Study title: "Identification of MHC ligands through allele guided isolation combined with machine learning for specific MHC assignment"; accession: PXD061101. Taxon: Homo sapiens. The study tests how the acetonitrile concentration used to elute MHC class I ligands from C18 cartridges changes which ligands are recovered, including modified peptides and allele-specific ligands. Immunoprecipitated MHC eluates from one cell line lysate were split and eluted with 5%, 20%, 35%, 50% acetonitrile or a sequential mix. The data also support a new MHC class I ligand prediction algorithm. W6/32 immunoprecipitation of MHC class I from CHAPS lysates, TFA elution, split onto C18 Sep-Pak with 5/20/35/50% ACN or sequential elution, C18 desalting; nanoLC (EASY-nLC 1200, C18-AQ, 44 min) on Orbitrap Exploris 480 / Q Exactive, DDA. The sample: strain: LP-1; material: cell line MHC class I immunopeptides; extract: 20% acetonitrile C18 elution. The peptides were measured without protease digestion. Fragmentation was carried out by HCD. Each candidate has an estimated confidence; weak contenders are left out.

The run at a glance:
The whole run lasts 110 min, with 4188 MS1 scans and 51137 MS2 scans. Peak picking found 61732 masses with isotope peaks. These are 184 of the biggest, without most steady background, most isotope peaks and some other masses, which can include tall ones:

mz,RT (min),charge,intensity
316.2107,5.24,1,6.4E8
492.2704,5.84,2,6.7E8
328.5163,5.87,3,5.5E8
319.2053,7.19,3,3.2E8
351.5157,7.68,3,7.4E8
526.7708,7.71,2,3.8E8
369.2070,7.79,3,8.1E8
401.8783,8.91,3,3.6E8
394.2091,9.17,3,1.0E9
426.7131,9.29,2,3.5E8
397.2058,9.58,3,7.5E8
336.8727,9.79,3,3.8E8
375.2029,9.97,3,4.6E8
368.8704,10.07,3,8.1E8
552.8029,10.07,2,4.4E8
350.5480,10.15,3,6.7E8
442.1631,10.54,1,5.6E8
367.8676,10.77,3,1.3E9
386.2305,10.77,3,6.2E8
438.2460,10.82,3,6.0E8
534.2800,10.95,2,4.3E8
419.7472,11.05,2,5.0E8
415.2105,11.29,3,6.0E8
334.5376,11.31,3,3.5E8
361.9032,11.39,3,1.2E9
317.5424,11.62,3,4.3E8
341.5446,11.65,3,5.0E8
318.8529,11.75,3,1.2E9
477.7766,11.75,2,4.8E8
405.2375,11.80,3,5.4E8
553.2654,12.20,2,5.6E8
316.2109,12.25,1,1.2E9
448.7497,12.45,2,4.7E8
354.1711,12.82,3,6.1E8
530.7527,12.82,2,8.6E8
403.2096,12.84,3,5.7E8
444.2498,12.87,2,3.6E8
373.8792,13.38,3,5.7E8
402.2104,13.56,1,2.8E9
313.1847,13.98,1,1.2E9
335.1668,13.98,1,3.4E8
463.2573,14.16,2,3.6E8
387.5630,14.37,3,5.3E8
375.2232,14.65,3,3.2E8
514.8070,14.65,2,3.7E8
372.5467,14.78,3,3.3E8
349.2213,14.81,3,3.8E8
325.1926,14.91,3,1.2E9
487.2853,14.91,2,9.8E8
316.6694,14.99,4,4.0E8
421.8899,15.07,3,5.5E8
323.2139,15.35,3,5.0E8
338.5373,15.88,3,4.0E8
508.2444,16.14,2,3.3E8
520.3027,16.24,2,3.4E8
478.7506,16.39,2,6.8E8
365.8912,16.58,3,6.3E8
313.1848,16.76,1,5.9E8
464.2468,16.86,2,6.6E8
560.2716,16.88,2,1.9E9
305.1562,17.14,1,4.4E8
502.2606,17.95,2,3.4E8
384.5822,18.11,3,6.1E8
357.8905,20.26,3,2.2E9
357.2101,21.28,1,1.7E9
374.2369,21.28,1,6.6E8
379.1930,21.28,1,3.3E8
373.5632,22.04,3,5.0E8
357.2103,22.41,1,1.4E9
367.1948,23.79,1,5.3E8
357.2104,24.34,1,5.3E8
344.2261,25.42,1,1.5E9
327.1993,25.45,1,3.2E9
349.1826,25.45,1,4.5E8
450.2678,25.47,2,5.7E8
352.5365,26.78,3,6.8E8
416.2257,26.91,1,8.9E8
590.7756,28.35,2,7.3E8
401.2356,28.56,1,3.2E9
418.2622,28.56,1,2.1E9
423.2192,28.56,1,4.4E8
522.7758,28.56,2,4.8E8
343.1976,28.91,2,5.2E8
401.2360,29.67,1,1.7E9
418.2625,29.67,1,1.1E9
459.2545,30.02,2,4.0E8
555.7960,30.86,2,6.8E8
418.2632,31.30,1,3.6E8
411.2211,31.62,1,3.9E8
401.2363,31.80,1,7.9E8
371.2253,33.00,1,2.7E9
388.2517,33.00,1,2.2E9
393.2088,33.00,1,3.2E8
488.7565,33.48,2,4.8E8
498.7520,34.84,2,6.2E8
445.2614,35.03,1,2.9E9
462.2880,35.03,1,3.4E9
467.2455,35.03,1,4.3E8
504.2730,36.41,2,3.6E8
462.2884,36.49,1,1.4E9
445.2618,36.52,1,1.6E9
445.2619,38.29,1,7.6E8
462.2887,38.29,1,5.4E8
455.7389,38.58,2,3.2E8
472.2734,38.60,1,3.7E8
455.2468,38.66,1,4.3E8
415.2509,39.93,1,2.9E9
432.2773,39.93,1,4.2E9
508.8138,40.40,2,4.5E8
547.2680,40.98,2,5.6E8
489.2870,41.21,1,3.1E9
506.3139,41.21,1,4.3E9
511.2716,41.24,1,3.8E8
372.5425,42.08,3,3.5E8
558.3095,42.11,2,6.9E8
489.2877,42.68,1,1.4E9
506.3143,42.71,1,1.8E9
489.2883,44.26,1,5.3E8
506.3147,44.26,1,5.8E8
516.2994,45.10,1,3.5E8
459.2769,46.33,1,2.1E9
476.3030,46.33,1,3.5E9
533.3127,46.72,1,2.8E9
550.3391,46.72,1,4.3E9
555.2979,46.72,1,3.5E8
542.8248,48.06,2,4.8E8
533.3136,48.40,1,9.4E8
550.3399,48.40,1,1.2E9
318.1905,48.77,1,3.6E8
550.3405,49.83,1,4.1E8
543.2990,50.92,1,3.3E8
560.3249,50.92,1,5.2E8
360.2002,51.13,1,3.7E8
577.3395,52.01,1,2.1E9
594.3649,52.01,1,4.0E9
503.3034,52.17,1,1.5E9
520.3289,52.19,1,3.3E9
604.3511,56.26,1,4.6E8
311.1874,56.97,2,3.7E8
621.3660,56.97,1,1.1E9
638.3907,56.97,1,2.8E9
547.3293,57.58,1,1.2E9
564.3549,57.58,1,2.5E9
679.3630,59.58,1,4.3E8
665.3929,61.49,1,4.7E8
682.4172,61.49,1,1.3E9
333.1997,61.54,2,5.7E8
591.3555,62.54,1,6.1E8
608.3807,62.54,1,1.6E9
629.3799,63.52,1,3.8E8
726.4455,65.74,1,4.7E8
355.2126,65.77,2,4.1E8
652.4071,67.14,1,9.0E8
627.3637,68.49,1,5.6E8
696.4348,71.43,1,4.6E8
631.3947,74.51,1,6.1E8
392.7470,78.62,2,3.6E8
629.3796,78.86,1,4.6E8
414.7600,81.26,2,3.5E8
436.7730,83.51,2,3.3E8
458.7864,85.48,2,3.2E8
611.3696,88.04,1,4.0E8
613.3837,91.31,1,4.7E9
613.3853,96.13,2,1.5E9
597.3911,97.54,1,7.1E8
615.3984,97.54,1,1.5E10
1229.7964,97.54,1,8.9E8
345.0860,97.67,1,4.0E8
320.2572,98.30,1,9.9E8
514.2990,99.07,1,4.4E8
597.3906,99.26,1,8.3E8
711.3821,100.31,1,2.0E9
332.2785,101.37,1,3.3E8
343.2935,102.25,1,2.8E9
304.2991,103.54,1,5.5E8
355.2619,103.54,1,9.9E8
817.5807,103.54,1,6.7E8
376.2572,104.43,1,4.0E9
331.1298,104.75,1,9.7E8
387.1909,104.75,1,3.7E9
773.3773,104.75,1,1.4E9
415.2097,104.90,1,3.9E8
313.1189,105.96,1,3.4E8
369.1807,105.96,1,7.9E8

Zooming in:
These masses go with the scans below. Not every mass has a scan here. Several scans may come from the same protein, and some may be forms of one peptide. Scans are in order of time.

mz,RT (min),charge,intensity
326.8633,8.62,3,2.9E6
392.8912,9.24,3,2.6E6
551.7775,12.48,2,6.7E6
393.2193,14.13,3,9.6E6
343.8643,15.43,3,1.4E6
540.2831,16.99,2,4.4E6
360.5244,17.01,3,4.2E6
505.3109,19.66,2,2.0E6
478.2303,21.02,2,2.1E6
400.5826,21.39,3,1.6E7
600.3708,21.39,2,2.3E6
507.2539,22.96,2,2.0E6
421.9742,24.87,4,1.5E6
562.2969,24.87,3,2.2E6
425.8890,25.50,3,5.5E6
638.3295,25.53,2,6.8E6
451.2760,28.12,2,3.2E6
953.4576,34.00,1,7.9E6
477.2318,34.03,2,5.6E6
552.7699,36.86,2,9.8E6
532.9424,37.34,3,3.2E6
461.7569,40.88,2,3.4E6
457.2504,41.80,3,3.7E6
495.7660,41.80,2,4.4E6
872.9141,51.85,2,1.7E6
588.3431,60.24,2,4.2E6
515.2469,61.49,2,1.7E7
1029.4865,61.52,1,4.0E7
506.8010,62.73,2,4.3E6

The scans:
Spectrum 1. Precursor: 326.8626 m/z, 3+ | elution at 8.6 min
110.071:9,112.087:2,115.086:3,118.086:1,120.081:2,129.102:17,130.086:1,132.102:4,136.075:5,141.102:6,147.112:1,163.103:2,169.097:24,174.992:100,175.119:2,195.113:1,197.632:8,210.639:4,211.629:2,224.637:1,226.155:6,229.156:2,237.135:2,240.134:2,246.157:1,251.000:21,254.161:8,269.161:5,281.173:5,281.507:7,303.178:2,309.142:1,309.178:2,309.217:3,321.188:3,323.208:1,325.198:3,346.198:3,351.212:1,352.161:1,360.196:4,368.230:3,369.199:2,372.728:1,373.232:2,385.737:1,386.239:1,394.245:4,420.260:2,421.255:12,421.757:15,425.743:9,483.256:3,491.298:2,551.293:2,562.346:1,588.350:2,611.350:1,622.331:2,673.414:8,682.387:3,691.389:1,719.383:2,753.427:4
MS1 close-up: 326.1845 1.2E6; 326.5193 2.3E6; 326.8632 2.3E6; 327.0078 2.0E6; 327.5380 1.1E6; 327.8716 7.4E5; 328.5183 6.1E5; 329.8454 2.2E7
Assigned peaks:
132.102 → y1
269.161 → y2
483.256 → y4
682.387 → y6
753.427 → y7
425.743 → y8²⁺
226.155 → b2
368.230 → b4
611.350 → b6
321.188 → parent-NH3³⁺
110.071 → imm H
First choice: KPAAKDVHL
Estimated confidence: very likely
Lower-ranked matches: none
Source protein: Protein O-glucosyltransferase 1 (POGLUT1, Q8NBL1)

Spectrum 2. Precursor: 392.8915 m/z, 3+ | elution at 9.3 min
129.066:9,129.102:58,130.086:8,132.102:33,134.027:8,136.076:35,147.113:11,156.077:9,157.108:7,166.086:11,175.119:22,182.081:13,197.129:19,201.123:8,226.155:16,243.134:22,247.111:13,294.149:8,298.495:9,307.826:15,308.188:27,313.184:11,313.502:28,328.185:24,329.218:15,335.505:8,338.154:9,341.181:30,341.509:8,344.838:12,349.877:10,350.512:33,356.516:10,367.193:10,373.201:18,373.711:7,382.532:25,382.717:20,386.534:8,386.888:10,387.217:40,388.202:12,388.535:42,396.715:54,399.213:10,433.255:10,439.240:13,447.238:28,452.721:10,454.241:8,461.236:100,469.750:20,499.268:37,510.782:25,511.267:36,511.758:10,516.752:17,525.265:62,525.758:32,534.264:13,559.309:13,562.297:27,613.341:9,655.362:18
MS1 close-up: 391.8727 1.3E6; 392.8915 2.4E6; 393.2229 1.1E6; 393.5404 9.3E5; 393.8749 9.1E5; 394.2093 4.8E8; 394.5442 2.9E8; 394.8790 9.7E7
Assigned peaks:
175.119 → y1
308.188 → y5²⁺
454.241 → y7²⁺
510.782 → y8²⁺
433.255 → b3
562.297 → b4
157.108 → y1-H2O
499.268 → y4-NH3
386.888 → parent-H2O³⁺
387.217 → parent-NH3³⁺
136.076 → imm Y
First choice: RLYEVGRQR
Estimated confidence: near certain
Lower-ranked matches: none
Source protein: DDB1- and CUL4-associated factor 1 (DCAF1, Q9Y4B6)

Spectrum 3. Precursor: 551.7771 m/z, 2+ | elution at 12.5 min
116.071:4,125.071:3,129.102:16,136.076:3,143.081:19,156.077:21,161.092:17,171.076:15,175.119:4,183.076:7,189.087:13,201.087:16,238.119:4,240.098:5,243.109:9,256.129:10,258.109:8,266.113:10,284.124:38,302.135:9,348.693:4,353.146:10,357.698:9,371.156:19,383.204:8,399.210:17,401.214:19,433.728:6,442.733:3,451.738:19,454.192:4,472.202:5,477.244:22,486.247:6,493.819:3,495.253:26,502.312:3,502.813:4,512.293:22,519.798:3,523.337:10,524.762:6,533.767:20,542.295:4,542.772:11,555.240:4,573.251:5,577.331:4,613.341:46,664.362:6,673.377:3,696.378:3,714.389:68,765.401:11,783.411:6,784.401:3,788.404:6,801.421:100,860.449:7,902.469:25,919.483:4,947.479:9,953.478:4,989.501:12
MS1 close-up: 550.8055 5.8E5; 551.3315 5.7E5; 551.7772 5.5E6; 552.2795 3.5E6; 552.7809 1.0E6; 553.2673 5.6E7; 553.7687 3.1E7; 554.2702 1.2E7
Assigned peaks:
156.077 → y1
243.109 → y2
399.210 → y3
512.293 → y4
613.341 → y5
714.389 → y6
357.698 → y6²⁺
801.421 → y7
401.214 → y7²⁺
902.469 → y8
451.738 → y8²⁺
989.501 → y9
495.253 → y9²⁺
201.087 → b2
302.135 → b3
860.449 → b8
947.479 → b9
696.378 → y6-H2O
348.693 → y6-H2O²⁺
783.411 → y7-H2O
784.401 → y7-NH3
442.733 → y8-H2O²⁺
486.247 → y9-H2O²⁺
183.076 → b2-H2O
284.124 → b3-H2O
371.156 → b4-H2O
472.202 → b5-H2O
573.251 → b6-H2O
919.483 → a9
542.772 → parent-H2O²⁺
161.092 → internal-ST-CO
171.076 → internal-ST-H2O
189.087 → internal-ST
First choice: [+42.0106]-ASTSTTIRSH
Estimated confidence: near certain
Lower-ranked matches: none
Source protein: Keratin, type II cytoskeletal 6B (KRT6B, P04259) (or a close relative), a common contaminant

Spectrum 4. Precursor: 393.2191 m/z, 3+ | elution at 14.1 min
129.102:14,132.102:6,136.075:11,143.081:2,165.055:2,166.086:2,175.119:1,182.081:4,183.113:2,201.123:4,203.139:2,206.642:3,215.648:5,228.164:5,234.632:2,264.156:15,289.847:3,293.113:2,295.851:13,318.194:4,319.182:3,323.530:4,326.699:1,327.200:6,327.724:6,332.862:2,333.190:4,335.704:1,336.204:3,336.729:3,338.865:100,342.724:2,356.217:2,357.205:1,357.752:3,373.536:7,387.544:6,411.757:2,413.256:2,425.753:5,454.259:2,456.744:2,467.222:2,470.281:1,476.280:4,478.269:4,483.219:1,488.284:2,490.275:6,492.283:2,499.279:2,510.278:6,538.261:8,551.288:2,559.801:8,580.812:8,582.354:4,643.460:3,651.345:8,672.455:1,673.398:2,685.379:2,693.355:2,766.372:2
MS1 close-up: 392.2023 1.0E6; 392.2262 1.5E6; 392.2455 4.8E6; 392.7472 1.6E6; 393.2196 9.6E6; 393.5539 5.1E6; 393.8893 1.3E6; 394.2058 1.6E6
Assigned peaks:
182.081 → y1
467.222 → y3
538.261 → y4
651.345 → y5
766.372 → y6
206.642 → b3²⁺
264.156 → b4²⁺
356.217 → b6²⁺
293.113 → y2-H2O
510.278 → b4-NH3
425.753 → b7-NH3²⁺
490.275 → b8-NH3²⁺
387.544 → parent-NH3³⁺
136.075 → imm Y
First choice: RVRDLAREY
Estimated confidence: near certain
Lower-ranked matches: none
Source protein: Pre-mRNA-splicing factor ATP-dependent RNA helicase DHX16 (DHX16, O60231)

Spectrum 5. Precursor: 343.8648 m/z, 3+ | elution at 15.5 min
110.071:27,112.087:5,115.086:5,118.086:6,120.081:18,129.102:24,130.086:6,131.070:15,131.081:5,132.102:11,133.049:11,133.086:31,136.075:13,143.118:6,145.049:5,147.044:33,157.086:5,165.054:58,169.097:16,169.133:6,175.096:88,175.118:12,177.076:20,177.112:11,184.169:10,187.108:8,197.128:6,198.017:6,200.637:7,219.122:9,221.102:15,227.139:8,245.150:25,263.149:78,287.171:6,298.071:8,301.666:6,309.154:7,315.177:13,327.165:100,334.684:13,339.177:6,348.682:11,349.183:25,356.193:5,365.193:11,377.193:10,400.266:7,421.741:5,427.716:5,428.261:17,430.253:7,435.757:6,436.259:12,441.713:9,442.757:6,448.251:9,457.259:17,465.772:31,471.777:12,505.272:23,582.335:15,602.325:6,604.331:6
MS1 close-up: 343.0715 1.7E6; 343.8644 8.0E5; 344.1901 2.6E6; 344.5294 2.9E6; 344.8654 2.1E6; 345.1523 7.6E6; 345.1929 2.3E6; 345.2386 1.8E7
Assigned peaks:
349.183 → y3
175.096 → y3²⁺
448.251 → y4
505.272 → y5
602.325 → y6
301.666 → y6²⁺
436.259 → y8²⁺
471.777 → y9²⁺
315.177 → b3
428.261 → b4
582.335 → b6
131.081 → a2
400.266 → a4
112.087 → imm R-NH3
First choice: SARLPGVSRS
Estimated confidence: near certain
Lower-ranked matches: none
Source protein: Keratin, type II cytoskeletal 6B (KRT6B, P04259) (or a close relative), a common contaminant

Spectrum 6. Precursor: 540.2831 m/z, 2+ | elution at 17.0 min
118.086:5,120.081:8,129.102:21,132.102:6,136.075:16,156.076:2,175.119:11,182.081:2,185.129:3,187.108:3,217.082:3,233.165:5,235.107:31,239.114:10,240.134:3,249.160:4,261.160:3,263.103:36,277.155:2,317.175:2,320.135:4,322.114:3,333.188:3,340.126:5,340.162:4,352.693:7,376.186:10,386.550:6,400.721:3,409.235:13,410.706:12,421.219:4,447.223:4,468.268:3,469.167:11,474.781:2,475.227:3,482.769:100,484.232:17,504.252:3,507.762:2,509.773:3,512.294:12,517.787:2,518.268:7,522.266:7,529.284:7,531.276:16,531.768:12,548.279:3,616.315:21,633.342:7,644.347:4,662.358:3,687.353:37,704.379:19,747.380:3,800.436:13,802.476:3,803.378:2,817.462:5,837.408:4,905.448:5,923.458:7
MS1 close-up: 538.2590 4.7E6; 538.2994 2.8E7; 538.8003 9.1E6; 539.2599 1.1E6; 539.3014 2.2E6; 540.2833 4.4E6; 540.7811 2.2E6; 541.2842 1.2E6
Assigned peaks:
175.119 → y1
333.188 → y3
633.342 → y6
317.175 → y6²⁺
704.379 → y7
352.693 → y7²⁺
817.462 → y8
409.235 → y8²⁺
482.769 → y9²⁺
263.103 → b2
376.186 → b3
447.223 → b4
747.380 → b7
905.448 → b9
529.284 → y5-NH3
616.315 → y6-NH3
687.353 → y7-NH3
800.436 → y8-NH3
400.721 → y8-NH3²⁺
235.107 → a2
531.276 → parent-H2O²⁺
531.768 → parent-NH3²⁺
185.129 → internal-IA
233.165 → internal-FI-CO
261.160 → internal-FI
120.081 → imm F
First choice: DFIASGRTGR
Estimated confidence: near certain
Lower-ranked matches: none
Source protein: cAMP-dependent protein kinase inhibitor alpha (PKIA, P61925)

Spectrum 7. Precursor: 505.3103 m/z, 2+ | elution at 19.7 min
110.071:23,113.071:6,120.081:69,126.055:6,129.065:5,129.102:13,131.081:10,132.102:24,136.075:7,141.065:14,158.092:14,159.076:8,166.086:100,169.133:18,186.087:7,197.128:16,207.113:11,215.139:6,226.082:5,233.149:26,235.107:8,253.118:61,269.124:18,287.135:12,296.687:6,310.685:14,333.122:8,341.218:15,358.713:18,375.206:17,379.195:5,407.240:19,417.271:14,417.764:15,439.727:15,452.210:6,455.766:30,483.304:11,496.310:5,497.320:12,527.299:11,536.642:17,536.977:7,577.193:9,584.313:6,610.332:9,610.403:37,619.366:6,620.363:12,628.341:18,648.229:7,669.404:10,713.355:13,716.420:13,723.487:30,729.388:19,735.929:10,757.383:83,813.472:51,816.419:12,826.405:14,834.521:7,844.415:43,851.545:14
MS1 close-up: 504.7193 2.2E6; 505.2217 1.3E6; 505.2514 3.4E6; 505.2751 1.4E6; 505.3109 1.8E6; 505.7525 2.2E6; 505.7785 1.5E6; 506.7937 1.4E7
Assigned peaks:
341.218 → y3
497.320 → y4
610.403 → y5
723.487 → y6
851.545 → y7
159.076 → b2
287.135 → b3
669.404 → b6
129.102 → y1-H2O
834.521 → y7-NH3
417.764 → y7-NH3²⁺
141.065 → b2-H2O
269.124 → b3-H2O
131.081 → a2
496.310 → parent-H2O²⁺
First choice: GTQILRPPK
Estimated confidence: near certain
Lower-ranked matches: none
Source protein: Mediator of DNA damage checkpoint protein 1 (MDC1, Q14676)

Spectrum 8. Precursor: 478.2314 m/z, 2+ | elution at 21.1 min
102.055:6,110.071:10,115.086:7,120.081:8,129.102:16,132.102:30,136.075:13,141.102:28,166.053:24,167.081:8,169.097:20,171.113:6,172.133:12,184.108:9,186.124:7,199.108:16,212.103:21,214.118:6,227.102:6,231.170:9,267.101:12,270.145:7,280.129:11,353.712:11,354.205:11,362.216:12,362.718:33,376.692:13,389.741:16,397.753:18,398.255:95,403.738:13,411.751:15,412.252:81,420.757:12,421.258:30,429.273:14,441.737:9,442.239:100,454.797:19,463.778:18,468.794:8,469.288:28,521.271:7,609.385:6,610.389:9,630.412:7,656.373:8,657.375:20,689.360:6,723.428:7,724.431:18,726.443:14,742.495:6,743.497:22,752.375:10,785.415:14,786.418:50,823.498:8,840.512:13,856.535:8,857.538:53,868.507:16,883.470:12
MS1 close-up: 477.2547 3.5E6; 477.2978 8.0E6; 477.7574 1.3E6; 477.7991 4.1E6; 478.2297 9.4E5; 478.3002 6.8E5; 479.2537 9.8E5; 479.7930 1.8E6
Assigned peaks:
166.053 → y1
267.101 → y2
199.108 → b2
270.145 → b3
521.271 → b6
689.360 → b8
102.055 → y1-CH4SO
171.113 → a2
First choice: TPAPPGPATM[+15.9949]
Estimated confidence: very likely
Lower-ranked matches: none
Source protein: Non-POU domain-containing octamer-binding protein (NONO, Q15233)

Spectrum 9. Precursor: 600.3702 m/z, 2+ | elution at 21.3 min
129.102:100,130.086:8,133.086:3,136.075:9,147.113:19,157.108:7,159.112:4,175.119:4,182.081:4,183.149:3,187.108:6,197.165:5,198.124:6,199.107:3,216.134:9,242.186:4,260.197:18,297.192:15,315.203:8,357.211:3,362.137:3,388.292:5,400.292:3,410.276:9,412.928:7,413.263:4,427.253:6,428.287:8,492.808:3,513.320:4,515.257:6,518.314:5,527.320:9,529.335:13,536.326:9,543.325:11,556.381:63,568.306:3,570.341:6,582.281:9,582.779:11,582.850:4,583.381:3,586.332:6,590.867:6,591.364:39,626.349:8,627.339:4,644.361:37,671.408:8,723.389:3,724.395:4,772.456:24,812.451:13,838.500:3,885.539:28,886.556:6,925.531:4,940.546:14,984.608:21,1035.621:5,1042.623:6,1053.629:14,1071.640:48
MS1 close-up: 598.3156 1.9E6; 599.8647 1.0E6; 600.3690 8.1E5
Assigned peaks:
147.113 → y1
260.197 → y2
388.292 → y3
556.381 → y5
671.408 → y6
772.456 → y7
885.539 → y8
984.608 → y9
492.808 → y9²⁺
1071.640 → y10
536.326 → y10²⁺
216.134 → b2
315.203 → b3
428.287 → b4
529.335 → b5
644.361 → b6
812.451 → b8
940.546 → b9
1053.629 → b10
527.320 → b10²⁺
129.102 → y1-H2O
130.086 → y1-NH3
242.186 → y2-H2O
198.124 → b2-H2O
199.107 → b2-NH3
297.192 → b3-H2O
410.276 → b4-H2O
626.349 → b6-H2O
627.339 → b6-NH3
1035.621 → b10-H2O
518.314 → b10-H2O²⁺
400.292 → a4
591.364 → parent-H2O²⁺
159.112 → internal-SV-CO
187.108 → internal-SV
First choice: KSVLTDPAKLK
Estimated confidence: near certain
Lower-ranked matches: none
Source protein: Lysine-specific demethylase 3A (KDM3A, Q9Y4C1)

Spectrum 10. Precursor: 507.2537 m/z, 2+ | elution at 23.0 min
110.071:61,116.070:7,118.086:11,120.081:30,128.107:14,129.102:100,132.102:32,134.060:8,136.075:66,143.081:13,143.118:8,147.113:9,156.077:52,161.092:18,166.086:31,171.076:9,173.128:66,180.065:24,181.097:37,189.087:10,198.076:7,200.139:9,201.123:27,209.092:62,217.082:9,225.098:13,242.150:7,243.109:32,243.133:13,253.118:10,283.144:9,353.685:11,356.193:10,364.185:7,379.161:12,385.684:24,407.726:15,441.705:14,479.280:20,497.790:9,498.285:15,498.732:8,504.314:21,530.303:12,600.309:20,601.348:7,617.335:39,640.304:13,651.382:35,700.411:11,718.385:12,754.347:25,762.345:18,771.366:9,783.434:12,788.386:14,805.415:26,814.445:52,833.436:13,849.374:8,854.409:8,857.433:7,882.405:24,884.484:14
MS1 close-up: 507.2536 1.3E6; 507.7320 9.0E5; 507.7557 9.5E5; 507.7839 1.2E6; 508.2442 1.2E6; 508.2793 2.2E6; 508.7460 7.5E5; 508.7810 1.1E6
Assigned peaks:
132.102 → y1
530.303 → y4
617.335 → y5
718.385 → y6
805.415 → y7
209.092 → b2
640.304 → b6
754.347 → b7
882.405 → b8
441.705 → b8²⁺
242.150 → y2-H2O
243.133 → y2-NH3
356.193 → y3-H2O
600.309 → y5-NH3
788.386 → y7-NH3
379.161 → b4-H2O
181.097 → a2
854.409 → a8
First choice: [-17.0265]-QPSTSRNQL
Estimated confidence: near certain
Lower-ranked matches: none
Source protein: Mediator of DNA damage checkpoint protein 1 (MDC1, Q14676)

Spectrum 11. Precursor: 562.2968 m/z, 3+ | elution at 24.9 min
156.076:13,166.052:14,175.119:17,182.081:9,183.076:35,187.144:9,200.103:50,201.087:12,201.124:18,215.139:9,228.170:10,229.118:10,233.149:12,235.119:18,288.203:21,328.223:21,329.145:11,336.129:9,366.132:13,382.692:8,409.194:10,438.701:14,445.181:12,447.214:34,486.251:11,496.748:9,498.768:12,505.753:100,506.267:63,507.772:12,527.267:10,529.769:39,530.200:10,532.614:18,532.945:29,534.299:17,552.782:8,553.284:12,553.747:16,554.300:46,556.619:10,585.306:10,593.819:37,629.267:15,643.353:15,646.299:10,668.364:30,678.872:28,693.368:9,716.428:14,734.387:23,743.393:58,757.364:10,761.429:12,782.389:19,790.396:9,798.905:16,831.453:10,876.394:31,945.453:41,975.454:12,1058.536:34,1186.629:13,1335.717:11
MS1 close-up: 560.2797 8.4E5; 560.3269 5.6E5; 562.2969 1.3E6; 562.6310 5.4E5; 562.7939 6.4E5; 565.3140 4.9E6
Assigned peaks:
175.119 → y1
288.203 → y2
554.300 → y4
782.389 → y6
945.453 → y7
1058.536 → y8
529.769 → y8²⁺
1186.629 → y9
593.819 → y9²⁺
643.353 → y10²⁺
678.872 → y11²⁺
743.393 → y12²⁺
200.103 → b2
329.145 → b3
382.692 → y6-H2O²⁺
585.306 → y9-NH3²⁺
734.387 → y12-H2O²⁺
798.905 → y13-NH3²⁺
183.076 → b2-NH3
556.619 → parent-NH3³⁺
201.087 → internal-EA
228.170 → internal-VK
First choice: AQEAVKLYNNHEIR
Estimated confidence: near certain
Lower-ranked matches: none
Source protein: Heterogeneous nuclear ribonucleoprotein Q (SYNCRIP, O60506)

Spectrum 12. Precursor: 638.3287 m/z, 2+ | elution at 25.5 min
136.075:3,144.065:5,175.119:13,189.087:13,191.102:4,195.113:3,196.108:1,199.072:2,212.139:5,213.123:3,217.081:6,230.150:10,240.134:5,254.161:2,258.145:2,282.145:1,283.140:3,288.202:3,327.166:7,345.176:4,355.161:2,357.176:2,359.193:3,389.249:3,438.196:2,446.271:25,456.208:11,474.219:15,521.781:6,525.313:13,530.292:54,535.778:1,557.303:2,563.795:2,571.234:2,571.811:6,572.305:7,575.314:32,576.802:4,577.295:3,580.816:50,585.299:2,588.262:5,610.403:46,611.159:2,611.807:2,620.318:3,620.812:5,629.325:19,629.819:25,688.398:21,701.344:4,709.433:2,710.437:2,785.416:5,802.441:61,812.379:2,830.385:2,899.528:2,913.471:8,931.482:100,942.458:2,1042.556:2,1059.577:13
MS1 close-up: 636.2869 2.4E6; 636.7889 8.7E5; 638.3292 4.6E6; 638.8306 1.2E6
Assigned peaks:
175.119 → y1
288.202 → y2
389.249 → y3
446.271 → y4
575.314 → y5
688.398 → y6
802.441 → y7
931.482 → y8
1059.577 → y9
530.292 → y9²⁺
580.816 → y10²⁺
217.081 → b2
345.176 → b3
474.219 → b4
588.262 → b5
701.344 → b6
830.385 → b7
557.303 → y5-H2O
785.416 → y7-NH3
913.471 → y8-H2O
1042.556 → y9-NH3
521.781 → y9-NH3²⁺
571.811 → y10-H2O²⁺
572.305 → y10-NH3²⁺
199.072 → b2-H2O
327.166 → b3-H2O
456.208 → b4-H2O
571.234 → b5-NH3
812.379 → b7-H2O
189.087 → a2
629.325 → parent-H2O²⁺
629.819 → parent-NH3²⁺
212.139 → internal-TK-H2O
230.150 → internal-TK
240.134 → internal-KE-H2O
258.145 → internal-KE
357.176 → internal-ENL
359.193 → internal-TKE
First choice: DTKENLEGTLR
Estimated confidence: near certain
Lower-ranked matches: none
Source protein: LIM domain kinase 2 (LIMK2, P53671)

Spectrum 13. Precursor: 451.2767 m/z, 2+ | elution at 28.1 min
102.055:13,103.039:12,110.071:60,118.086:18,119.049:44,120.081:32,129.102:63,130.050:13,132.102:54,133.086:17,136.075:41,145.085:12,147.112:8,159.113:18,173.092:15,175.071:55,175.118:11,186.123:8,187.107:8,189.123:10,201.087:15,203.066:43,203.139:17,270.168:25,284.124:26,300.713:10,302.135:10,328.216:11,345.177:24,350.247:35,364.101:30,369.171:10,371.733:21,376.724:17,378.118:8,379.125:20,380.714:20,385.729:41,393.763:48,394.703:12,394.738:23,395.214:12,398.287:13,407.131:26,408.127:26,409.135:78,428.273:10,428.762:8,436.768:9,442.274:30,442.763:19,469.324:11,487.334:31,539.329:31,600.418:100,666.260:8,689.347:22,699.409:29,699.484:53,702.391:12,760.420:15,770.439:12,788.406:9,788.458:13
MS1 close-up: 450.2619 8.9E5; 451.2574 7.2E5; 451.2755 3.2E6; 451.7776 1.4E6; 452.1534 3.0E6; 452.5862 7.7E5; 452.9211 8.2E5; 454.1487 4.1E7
Assigned peaks:
132.102 → y1
203.139 → y2
487.334 → y4
600.418 → y5
300.713 → y5²⁺
699.484 → y6
350.247 → y6²⁺
393.763 → y7²⁺
203.066 → b2
302.135 → b3
699.409 → b6
385.729 → b7²⁺
469.324 → y4-H2O
284.124 → b3-H2O
376.724 → b7-H2O²⁺
175.071 → a2
442.274 → parent-H2O²⁺
442.763 → parent-NH3²⁺
159.113 → internal-SV-CO
187.107 → internal-SV
398.287 → internal-LRK
First choice: DSVLRKAL
Estimated confidence: near certain
Lower-ranked matches: none
Source protein: Ubiquitin thioesterase ZRANB1 (ZRANB1, Q9UGI0)

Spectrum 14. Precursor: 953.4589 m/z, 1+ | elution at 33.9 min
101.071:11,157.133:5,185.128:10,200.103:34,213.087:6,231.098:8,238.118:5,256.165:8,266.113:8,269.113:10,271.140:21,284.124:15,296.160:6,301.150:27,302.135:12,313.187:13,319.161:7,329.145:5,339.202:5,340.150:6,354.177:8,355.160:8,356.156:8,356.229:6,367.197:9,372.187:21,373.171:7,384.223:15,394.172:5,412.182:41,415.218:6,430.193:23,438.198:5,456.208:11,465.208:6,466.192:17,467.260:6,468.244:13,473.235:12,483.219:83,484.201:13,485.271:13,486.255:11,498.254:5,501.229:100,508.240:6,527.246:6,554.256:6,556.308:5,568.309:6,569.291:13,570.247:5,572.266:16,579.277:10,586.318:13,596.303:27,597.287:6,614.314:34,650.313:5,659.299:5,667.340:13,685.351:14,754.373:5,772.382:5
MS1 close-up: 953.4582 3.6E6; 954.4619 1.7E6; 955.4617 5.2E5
Assigned peaks:
269.113 → y2
340.150 → y3
231.098 → b2
302.135 → b3
430.193 → b4
501.229 → b5
614.314 → b6
685.351 → b7
772.382 → b8
412.182 → b4-H2O
483.219 → b5-H2O
484.201 → b5-NH3
596.303 → b6-H2O
597.287 → b6-NH3
667.340 → b7-H2O
754.373 → b8-H2O
473.235 → a5
586.318 → a6
157.133 → internal-AI-CO
185.128 → internal-AI
200.103 → internal-AQ
256.165 → internal-AIA
271.140 → internal-AQA
301.150 → internal-TAQ
313.187 → internal-QAI
372.187 → internal-TAQA
384.223 → internal-AQAI
101.071 → imm Q
First choice: ETAQAIASY
Estimated confidence: near certain
Lower-ranked matches: none
Source protein: Alpha-1,3-mannosyl-glycoprotein 2-beta-N-acetylglucosaminyltransferase (MGAT1, P26572)

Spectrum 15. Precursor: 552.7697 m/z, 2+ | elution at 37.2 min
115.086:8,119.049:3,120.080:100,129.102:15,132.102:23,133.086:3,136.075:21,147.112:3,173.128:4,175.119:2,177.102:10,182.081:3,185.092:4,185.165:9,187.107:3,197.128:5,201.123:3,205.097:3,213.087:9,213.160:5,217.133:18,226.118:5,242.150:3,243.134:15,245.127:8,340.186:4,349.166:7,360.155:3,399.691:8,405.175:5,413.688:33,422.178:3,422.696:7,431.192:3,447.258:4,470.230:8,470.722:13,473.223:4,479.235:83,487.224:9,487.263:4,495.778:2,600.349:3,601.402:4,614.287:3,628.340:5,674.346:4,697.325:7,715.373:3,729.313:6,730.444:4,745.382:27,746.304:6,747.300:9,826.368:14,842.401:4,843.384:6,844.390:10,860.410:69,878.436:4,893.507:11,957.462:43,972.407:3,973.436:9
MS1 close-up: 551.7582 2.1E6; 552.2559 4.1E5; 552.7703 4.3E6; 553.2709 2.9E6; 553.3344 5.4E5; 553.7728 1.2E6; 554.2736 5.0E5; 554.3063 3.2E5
Assigned peaks:
132.102 → y1
674.346 → y5
745.382 → y6
860.410 → y7
957.462 → y8
479.235 → y8²⁺
245.127 → b2
360.155 → b3
431.192 → b4
844.390 → b7
422.696 → b7²⁺
973.436 → b8
487.224 → b8²⁺
243.134 → y2-H2O
842.401 → y7-H2O
843.384 → y7-NH3
470.230 → y8-H2O²⁺
470.722 → y8-NH3²⁺
217.133 → a2
185.092 → internal-PD-CO
213.087 → internal-PD
697.325 → internal-PDAREQ
120.080 → imm F
First choice: FPDAREQEI
Estimated confidence: near certain
Lower-ranked matches: none
Source protein: Non-POU domain-containing octamer-binding protein (NONO, Q15233)

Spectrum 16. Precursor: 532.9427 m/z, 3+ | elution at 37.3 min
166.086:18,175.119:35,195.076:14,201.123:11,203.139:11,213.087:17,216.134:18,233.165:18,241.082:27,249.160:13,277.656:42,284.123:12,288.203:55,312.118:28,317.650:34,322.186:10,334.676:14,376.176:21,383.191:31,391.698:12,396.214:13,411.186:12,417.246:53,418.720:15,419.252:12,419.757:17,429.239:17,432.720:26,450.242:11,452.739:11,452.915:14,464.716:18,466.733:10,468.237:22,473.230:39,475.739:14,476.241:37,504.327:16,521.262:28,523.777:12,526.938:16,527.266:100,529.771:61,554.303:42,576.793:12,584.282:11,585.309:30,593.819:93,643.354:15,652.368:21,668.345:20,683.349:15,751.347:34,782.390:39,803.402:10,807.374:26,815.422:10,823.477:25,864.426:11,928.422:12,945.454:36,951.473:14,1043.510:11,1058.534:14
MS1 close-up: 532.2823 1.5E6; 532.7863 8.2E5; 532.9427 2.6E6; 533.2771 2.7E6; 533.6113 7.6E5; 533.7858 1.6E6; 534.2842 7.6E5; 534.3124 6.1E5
Compared with scan 11, this peptide measures about 88.06 Da lighter. Recurring here: scan 11's y2, y4, y6, y7, y8, y8²⁺, y9²⁺ and y10²⁺. Moved by the same mass: scan 11's b3 to 241.082 (b2 here).
Assigned peaks:
175.119 → y1
288.203 → y2
417.246 → y3
554.303 → y4
277.656 → y4²⁺
668.345 → y5
334.676 → y5²⁺
782.390 → y6
391.698 → y6²⁺
945.454 → y7
473.230 → y7²⁺
1058.534 → y8
529.771 → y8²⁺
593.819 → y9²⁺
643.354 → y10²⁺
429.239 → y10³⁺
452.915 → y11³⁺
241.082 → b2
312.118 → b3
411.186 → b4
652.368 → b6
815.422 → b7
1043.510 → b9
928.422 → y7-NH3
464.716 → y7-NH3²⁺
585.309 → y9-NH3²⁺
213.087 → a2
284.123 → a3
383.191 → a4
526.938 → parent-H2O³⁺
527.266 → parent-NH3³⁺
First choice: [-17.0265]-QEAVKLYNNHEIR
Estimated confidence: near certain
Lower-ranked matches: none
Source protein: Heterogeneous nuclear ribonucleoprotein Q (SYNCRIP, O60506)

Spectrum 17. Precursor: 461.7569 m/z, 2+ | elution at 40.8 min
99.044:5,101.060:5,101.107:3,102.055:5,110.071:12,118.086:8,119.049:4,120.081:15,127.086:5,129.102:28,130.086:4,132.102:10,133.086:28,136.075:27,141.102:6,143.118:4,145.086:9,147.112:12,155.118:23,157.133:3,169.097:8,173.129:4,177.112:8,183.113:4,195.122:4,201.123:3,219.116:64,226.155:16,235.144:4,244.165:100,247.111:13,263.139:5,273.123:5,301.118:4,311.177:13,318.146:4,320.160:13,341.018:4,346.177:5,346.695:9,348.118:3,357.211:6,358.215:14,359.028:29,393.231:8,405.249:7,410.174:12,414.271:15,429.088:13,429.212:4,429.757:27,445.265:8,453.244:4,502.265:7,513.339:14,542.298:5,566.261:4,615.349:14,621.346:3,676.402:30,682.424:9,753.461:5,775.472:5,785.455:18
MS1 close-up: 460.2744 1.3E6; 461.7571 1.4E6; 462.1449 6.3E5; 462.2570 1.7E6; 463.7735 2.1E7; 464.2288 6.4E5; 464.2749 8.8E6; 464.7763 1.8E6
Assigned peaks:
147.112 → y1
244.165 → y2
414.271 → y4
513.339 → y5
676.402 → y6
775.472 → y7
247.111 → b2
410.174 → b3
566.261 → b5
129.102 → y1-H2O
130.086 → y1-NH3
226.155 → y2-H2O
183.113 → b2-CH4SO
346.177 → b3-CH4SO
502.265 → b5-CH4SO
615.349 → b6-CH4SO
219.116 → a2
429.757 → parent-CH4SO²⁺
453.244 → parent-NH3²⁺
320.160 → internal-YVG
101.107 → imm K
136.075 → imm Y
First choice: M[+15.9949]VYVGIPK
Estimated confidence: near certain
Lower-ranked matches: none
Source protein: Lysine-specific demethylase 3A (KDM3A, Q9Y4C1)

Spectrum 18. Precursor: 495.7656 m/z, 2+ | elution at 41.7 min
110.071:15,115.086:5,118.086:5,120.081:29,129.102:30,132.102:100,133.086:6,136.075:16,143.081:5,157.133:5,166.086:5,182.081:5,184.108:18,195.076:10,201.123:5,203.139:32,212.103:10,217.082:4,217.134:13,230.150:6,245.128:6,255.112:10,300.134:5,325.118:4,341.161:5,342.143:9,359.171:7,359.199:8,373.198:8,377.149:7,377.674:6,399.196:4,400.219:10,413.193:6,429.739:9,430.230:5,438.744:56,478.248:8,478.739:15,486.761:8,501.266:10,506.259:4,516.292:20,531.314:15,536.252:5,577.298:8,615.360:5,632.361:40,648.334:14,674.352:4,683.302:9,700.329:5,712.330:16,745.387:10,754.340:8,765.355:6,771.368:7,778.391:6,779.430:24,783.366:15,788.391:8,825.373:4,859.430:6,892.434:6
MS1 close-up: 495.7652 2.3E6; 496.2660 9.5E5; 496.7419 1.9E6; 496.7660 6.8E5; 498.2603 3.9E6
Assigned peaks:
132.102 → y1
203.139 → y2
531.314 → y5
632.361 → y6
779.430 → y7
438.744 → y8²⁺
212.103 → b2
359.171 → b3
788.391 → b7
859.430 → b8
429.739 → y8-H2O²⁺
430.230 → y8-NH3²⁺
195.076 → b2-NH3
341.161 → b3-H2O
342.143 → b3-NH3
700.329 → b6-NH3
771.368 → b7-NH3
184.108 → a2
486.761 → parent-H2O²⁺
115.086 → internal-AA-CO
143.081 → internal-AA
217.134 → internal-PF-CO
230.150 → internal-TK
245.128 → internal-PF
400.219 → internal-KEAA
506.259 → internal-FTKE
674.352 → internal-PFTKEA
120.081 → imm F
First choice: NPFTKEAAL
Estimated confidence: near certain
Lower-ranked matches: none
Source protein: Regulation of nuclear pre-mRNA domain-containing protein 2 (RPRD2, Q5VT52)

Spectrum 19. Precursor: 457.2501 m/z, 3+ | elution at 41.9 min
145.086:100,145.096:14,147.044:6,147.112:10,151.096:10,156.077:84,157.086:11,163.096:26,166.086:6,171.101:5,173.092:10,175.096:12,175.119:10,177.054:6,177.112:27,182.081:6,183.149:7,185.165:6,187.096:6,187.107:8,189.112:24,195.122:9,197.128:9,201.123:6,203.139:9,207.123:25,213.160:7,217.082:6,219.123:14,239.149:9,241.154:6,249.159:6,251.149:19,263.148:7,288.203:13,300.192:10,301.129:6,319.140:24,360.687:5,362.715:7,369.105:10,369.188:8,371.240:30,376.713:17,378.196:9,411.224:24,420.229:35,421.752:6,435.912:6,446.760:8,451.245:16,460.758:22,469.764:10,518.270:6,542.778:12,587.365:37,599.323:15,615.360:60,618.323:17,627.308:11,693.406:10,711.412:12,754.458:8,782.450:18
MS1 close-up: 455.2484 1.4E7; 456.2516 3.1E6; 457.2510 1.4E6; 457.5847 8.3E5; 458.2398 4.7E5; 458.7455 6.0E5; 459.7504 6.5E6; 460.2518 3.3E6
Assigned peaks:
156.077 → y1
319.140 → y2
618.323 → y5
378.196 → y6²⁺
371.240 → b3
615.360 → b5
376.713 → b6²⁺
420.229 → b7²⁺
469.764 → b8²⁺
301.129 → y2-H2O
369.188 → y6-H2O²⁺
411.224 → b7-H2O²⁺
460.758 → b8-H2O²⁺
599.323 → b10-NH3²⁺
587.365 → a5
451.245 → parent-H2O³⁺
300.192 → internal-SVI
First choice: RTLPFHSVIYH
Estimated confidence: near certain
Lower-ranked matches: none
Source protein: Disintegrin and metalloproteinase domain-containing protein 10 (ADAM10, O14672)

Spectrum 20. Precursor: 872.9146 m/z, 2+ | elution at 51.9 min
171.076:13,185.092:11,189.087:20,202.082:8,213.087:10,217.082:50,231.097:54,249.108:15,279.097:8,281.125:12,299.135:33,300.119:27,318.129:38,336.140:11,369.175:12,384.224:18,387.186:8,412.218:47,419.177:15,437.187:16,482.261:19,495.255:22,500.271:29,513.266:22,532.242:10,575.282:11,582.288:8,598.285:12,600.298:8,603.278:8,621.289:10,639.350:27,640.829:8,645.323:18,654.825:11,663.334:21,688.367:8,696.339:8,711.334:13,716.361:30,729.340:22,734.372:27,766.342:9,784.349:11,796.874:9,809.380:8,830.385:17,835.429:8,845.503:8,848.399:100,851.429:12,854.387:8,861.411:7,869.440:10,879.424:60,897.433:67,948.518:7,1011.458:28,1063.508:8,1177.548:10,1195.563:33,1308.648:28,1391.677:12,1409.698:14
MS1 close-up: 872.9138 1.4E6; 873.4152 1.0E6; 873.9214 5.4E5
Assigned peaks:
249.108 → y2
336.140 → y3
437.187 → y4
848.399 → y8
1011.458 → y9
387.186 → b3
500.271 → b4
663.334 → b5
734.372 → b6
897.433 → b7
1195.563 → b10
598.285 → b10²⁺
1308.648 → b11
654.825 → b11²⁺
1409.698 → b12
318.129 → y3-H2O
419.177 → y4-H2O
830.385 → y8-H2O
369.175 → b3-H2O
482.261 → b4-H2O
645.323 → b5-H2O
716.361 → b6-H2O
879.424 → b7-H2O
1063.508 → b9-H2O
1177.548 → b10-H2O
1391.677 → b12-H2O
696.339 → b12-H2O²⁺
231.097 → a2
869.440 → a7
171.076 → internal-TS-H2O
185.092 → internal-PS
189.087 → internal-TS
202.082 → internal-SN
217.082 → internal-SE
281.125 → internal-PSN-H2O
299.135 → internal-PSN
412.218 → internal-PSNI
513.266 → internal-PSNIT
600.298 → internal-PSNITS
First choice: EEKIYAYPSNITSET
Estimated confidence: near certain
Lower-ranked matches: none
Source protein: Transmembrane protein 192 (TMEM192, Q8IY95)

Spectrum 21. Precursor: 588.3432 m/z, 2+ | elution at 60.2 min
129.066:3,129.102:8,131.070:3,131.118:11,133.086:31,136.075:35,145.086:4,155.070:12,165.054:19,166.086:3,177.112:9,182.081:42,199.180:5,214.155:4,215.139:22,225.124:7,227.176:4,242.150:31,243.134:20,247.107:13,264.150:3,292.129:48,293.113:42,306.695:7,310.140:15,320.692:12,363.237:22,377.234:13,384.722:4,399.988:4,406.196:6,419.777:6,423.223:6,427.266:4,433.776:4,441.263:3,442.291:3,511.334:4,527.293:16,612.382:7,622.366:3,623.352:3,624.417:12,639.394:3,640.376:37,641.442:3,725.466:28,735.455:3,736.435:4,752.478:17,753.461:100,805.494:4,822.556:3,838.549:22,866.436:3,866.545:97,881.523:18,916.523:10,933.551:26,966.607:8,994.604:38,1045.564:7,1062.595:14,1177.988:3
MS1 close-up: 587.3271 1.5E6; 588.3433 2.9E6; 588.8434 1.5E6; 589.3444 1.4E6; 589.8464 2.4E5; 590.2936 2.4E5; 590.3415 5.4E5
Assigned peaks:
182.081 → y1
310.140 → y2
423.223 → y3
805.494 → y6
933.551 → y7
1062.595 → y8
243.134 → b2
527.293 → b4
264.150 → b4²⁺
640.376 → b5
320.692 → b5²⁺
753.461 → b6
377.234 → b6²⁺
866.545 → b7
433.776 → b7²⁺
994.604 → b8
292.129 → y2-H2O
293.113 → y2-NH3
406.196 → y3-NH3
916.523 → y7-NH3
1045.564 → y8-NH3
225.124 → b2-H2O
622.366 → b5-H2O
623.352 → b5-NH3
735.455 → b6-H2O
736.435 → b6-NH3
215.139 → a2
612.382 → a5
725.466 → a6
838.549 → a7
966.607 → a8
199.180 → internal-LI-CO
214.155 → internal-LQ-CO
227.176 → internal-LI
242.150 → internal-LQ
511.334 → internal-QRLI
136.075 → imm Y
First choice: IEQRLILQY
Estimated confidence: near certain
Lower-ranked matches: none
Source protein: DDB1- and CUL4-associated factor 1 (DCAF1, Q9Y4B6)

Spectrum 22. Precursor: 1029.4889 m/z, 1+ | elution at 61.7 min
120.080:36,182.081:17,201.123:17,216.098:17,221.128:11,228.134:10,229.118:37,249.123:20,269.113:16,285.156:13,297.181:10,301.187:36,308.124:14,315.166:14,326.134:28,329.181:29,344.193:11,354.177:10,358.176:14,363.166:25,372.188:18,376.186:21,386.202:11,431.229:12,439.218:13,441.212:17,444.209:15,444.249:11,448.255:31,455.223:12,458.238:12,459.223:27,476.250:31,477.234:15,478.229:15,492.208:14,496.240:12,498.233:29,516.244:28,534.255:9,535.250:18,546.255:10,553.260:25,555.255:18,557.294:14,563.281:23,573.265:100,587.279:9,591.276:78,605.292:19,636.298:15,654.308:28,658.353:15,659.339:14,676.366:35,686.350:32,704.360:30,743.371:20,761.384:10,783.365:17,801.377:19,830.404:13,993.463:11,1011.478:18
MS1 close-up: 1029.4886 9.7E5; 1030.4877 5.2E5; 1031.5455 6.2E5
Assigned peaks:
182.081 → y1
269.113 → y2
326.134 → y3
439.218 → y4
496.240 → y5
553.260 → y6
654.308 → y7
801.377 → y8
229.118 → b2
376.186 → b3
477.234 → b4
534.255 → b5
591.276 → b6
704.360 → b7
761.384 → b8
308.124 → y3-H2O
478.229 → y5-H2O
535.250 → y6-H2O
636.298 → y7-H2O
783.365 → y8-H2O
516.244 → b5-H2O
573.265 → b6-H2O
686.350 → b7-H2O
743.371 → b8-H2O
830.404 → b9-H2O
201.123 → a2
563.281 → a6
676.366 → a7
1011.478 → parent-H2O
216.098 → internal-TGG
221.128 → internal-FT-CO
228.134 → internal-GGI
249.123 → internal-FT
285.156 → internal-GGIG
315.166 → internal-GIGS
329.181 → internal-TGGI
363.166 → internal-FTGG
120.080 → imm F
First choice: EVFTGGIGSY
Estimated confidence: near certain
Lower-ranked matches: none
Source protein: Terminal nucleotidyltransferase 4B (TENT4B, Q8NDF8)

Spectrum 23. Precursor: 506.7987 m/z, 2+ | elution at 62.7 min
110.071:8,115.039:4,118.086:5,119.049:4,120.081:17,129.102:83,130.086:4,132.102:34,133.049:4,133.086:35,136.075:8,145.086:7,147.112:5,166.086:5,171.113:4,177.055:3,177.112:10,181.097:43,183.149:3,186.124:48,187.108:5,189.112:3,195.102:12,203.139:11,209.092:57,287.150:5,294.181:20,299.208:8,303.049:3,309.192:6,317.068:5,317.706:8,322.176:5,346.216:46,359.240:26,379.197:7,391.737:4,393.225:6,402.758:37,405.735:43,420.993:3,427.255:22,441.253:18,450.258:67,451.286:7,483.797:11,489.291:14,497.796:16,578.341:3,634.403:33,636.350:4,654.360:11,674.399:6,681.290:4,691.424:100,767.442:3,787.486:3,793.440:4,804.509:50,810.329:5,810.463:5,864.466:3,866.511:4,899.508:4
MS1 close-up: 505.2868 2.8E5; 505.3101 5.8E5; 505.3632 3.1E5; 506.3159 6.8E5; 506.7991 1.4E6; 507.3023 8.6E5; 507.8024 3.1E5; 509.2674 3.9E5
Assigned peaks:
132.102 → y1
203.139 → y2
359.240 → y3
634.403 → y5
317.706 → y5²⁺
691.424 → y6
346.216 → y6²⁺
804.509 → y7
402.758 → y7²⁺
451.286 → y8²⁺
209.092 → b2
322.176 → b3
379.197 → b4
654.360 → b6
810.463 → b7
405.735 → b7²⁺
441.253 → b8²⁺
309.192 → y5-NH3²⁺
674.399 → y6-NH3
787.486 → y7-NH3
636.350 → b6-H2O
793.440 → b7-NH3
864.466 → b8-NH3
181.097 → a2
294.181 → a3
497.796 → parent-H2O²⁺
171.113 → internal-LG
186.124 → internal-GK
299.208 → internal-LGK
489.291 → internal-GKFR
120.081 → imm F
First choice: [-17.0265]-QPLGKFRAL
Estimated confidence: near certain
Lower-ranked matches: none
Source protein: LanC-like protein 3 (LANCL3, Q6ZV70)

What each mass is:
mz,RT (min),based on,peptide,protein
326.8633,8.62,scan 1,KPAAKDVHL,POGLUT1
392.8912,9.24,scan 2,RLYEVGRQR,DCAF1
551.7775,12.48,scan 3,[+42.0106]-ASTSTTIRSH,"KRT6B (or a close relative), a contaminant"
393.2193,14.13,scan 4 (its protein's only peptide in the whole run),RVRDLAREY,DHX16 (rests on one peptide)
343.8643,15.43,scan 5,SARLPGVSRS,"KRT6B (or a close relative), a contaminant"
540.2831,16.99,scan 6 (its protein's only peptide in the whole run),DFIASGRTGR,PKIA (rests on one peptide)
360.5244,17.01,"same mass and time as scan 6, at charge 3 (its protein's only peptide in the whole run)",DFIASGRTGR,PKIA (rests on one peptide)
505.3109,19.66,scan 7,GTQILRPPK,MDC1
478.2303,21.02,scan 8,TPAPPGPATM[+15.9949],NONO
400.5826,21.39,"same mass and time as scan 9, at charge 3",KSVLTDPAKLK,KDM3A
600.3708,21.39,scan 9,KSVLTDPAKLK,KDM3A
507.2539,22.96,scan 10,[-17.0265]-QPSTSRNQL,MDC1
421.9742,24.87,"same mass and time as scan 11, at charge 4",AQEAVKLYNNHEIR,SYNCRIP
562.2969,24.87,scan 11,AQEAVKLYNNHEIR,SYNCRIP
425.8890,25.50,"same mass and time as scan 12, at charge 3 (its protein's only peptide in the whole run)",DTKENLEGTLR,LIMK2 (rests on one peptide)
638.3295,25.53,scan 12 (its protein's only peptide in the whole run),DTKENLEGTLR,LIMK2 (rests on one peptide)
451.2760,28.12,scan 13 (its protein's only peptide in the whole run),DSVLRKAL,ZRANB1 (rests on one peptide)
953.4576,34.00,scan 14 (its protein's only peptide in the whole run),ETAQAIASY,MGAT1 (rests on one peptide)
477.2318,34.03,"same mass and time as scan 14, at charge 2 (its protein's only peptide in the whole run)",ETAQAIASY,MGAT1 (rests on one peptide)
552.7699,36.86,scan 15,FPDAREQEI,NONO
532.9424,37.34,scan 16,[-17.0265]-QEAVKLYNNHEIR,SYNCRIP
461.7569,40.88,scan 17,M[+15.9949]VYVGIPK,KDM3A
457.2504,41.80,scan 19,RTLPFHSVIYH,ADAM10
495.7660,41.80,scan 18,NPFTKEAAL,RPRD2
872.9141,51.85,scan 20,EEKIYAYPSNITSET,TMEM192
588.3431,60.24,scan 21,IEQRLILQY,DCAF1
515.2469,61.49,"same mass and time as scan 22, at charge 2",EVFTGGIGSY,TENT4B
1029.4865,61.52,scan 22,EVFTGGIGSY,TENT4B
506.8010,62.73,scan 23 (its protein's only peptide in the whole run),[-17.0265]-QPLGKFRAL,LANCL3 (rests on one peptide)

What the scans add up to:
- Scans 2 and 21: 2 peptides of DDB1- and CUL4-associated factor 1 (DCAF1, Q9Y4B6). These scans cover residues 325-333 and 1385-1393 of its 1507 residues.
- Scans 3 and 5: 2 peptides of Keratin, type II cytoskeletal 6B (KRT6B, P04259), a common contaminant. These scans cover residues 2-11 and 22-31 of its 564 residues. Each could also come from a close relative.
- Scans 7 and 10: 2 peptides of Mediator of DNA damage checkpoint protein 1 (MDC1, Q14676). These scans cover residues 97-105 and 1579-1587 of its 2089 residues.
- Scans 8 and 15: 2 peptides of Non-POU domain-containing octamer-binding protein (NONO, Q15233). These scans cover residues 374-382 and 410-419 of its 471 residues.
- Scans 9 and 17: 2 peptides of Lysine-specific demethylase 3A (KDM3A, Q9Y4C1). These scans cover residues 511-521 and 1130-1137 of its 1321 residues.
- Scans 11 and 16: 2 peptides of Heterogeneous nuclear ribonucleoprotein Q (SYNCRIP, O60506). These scans cover residues 216-229 of its 623 residues.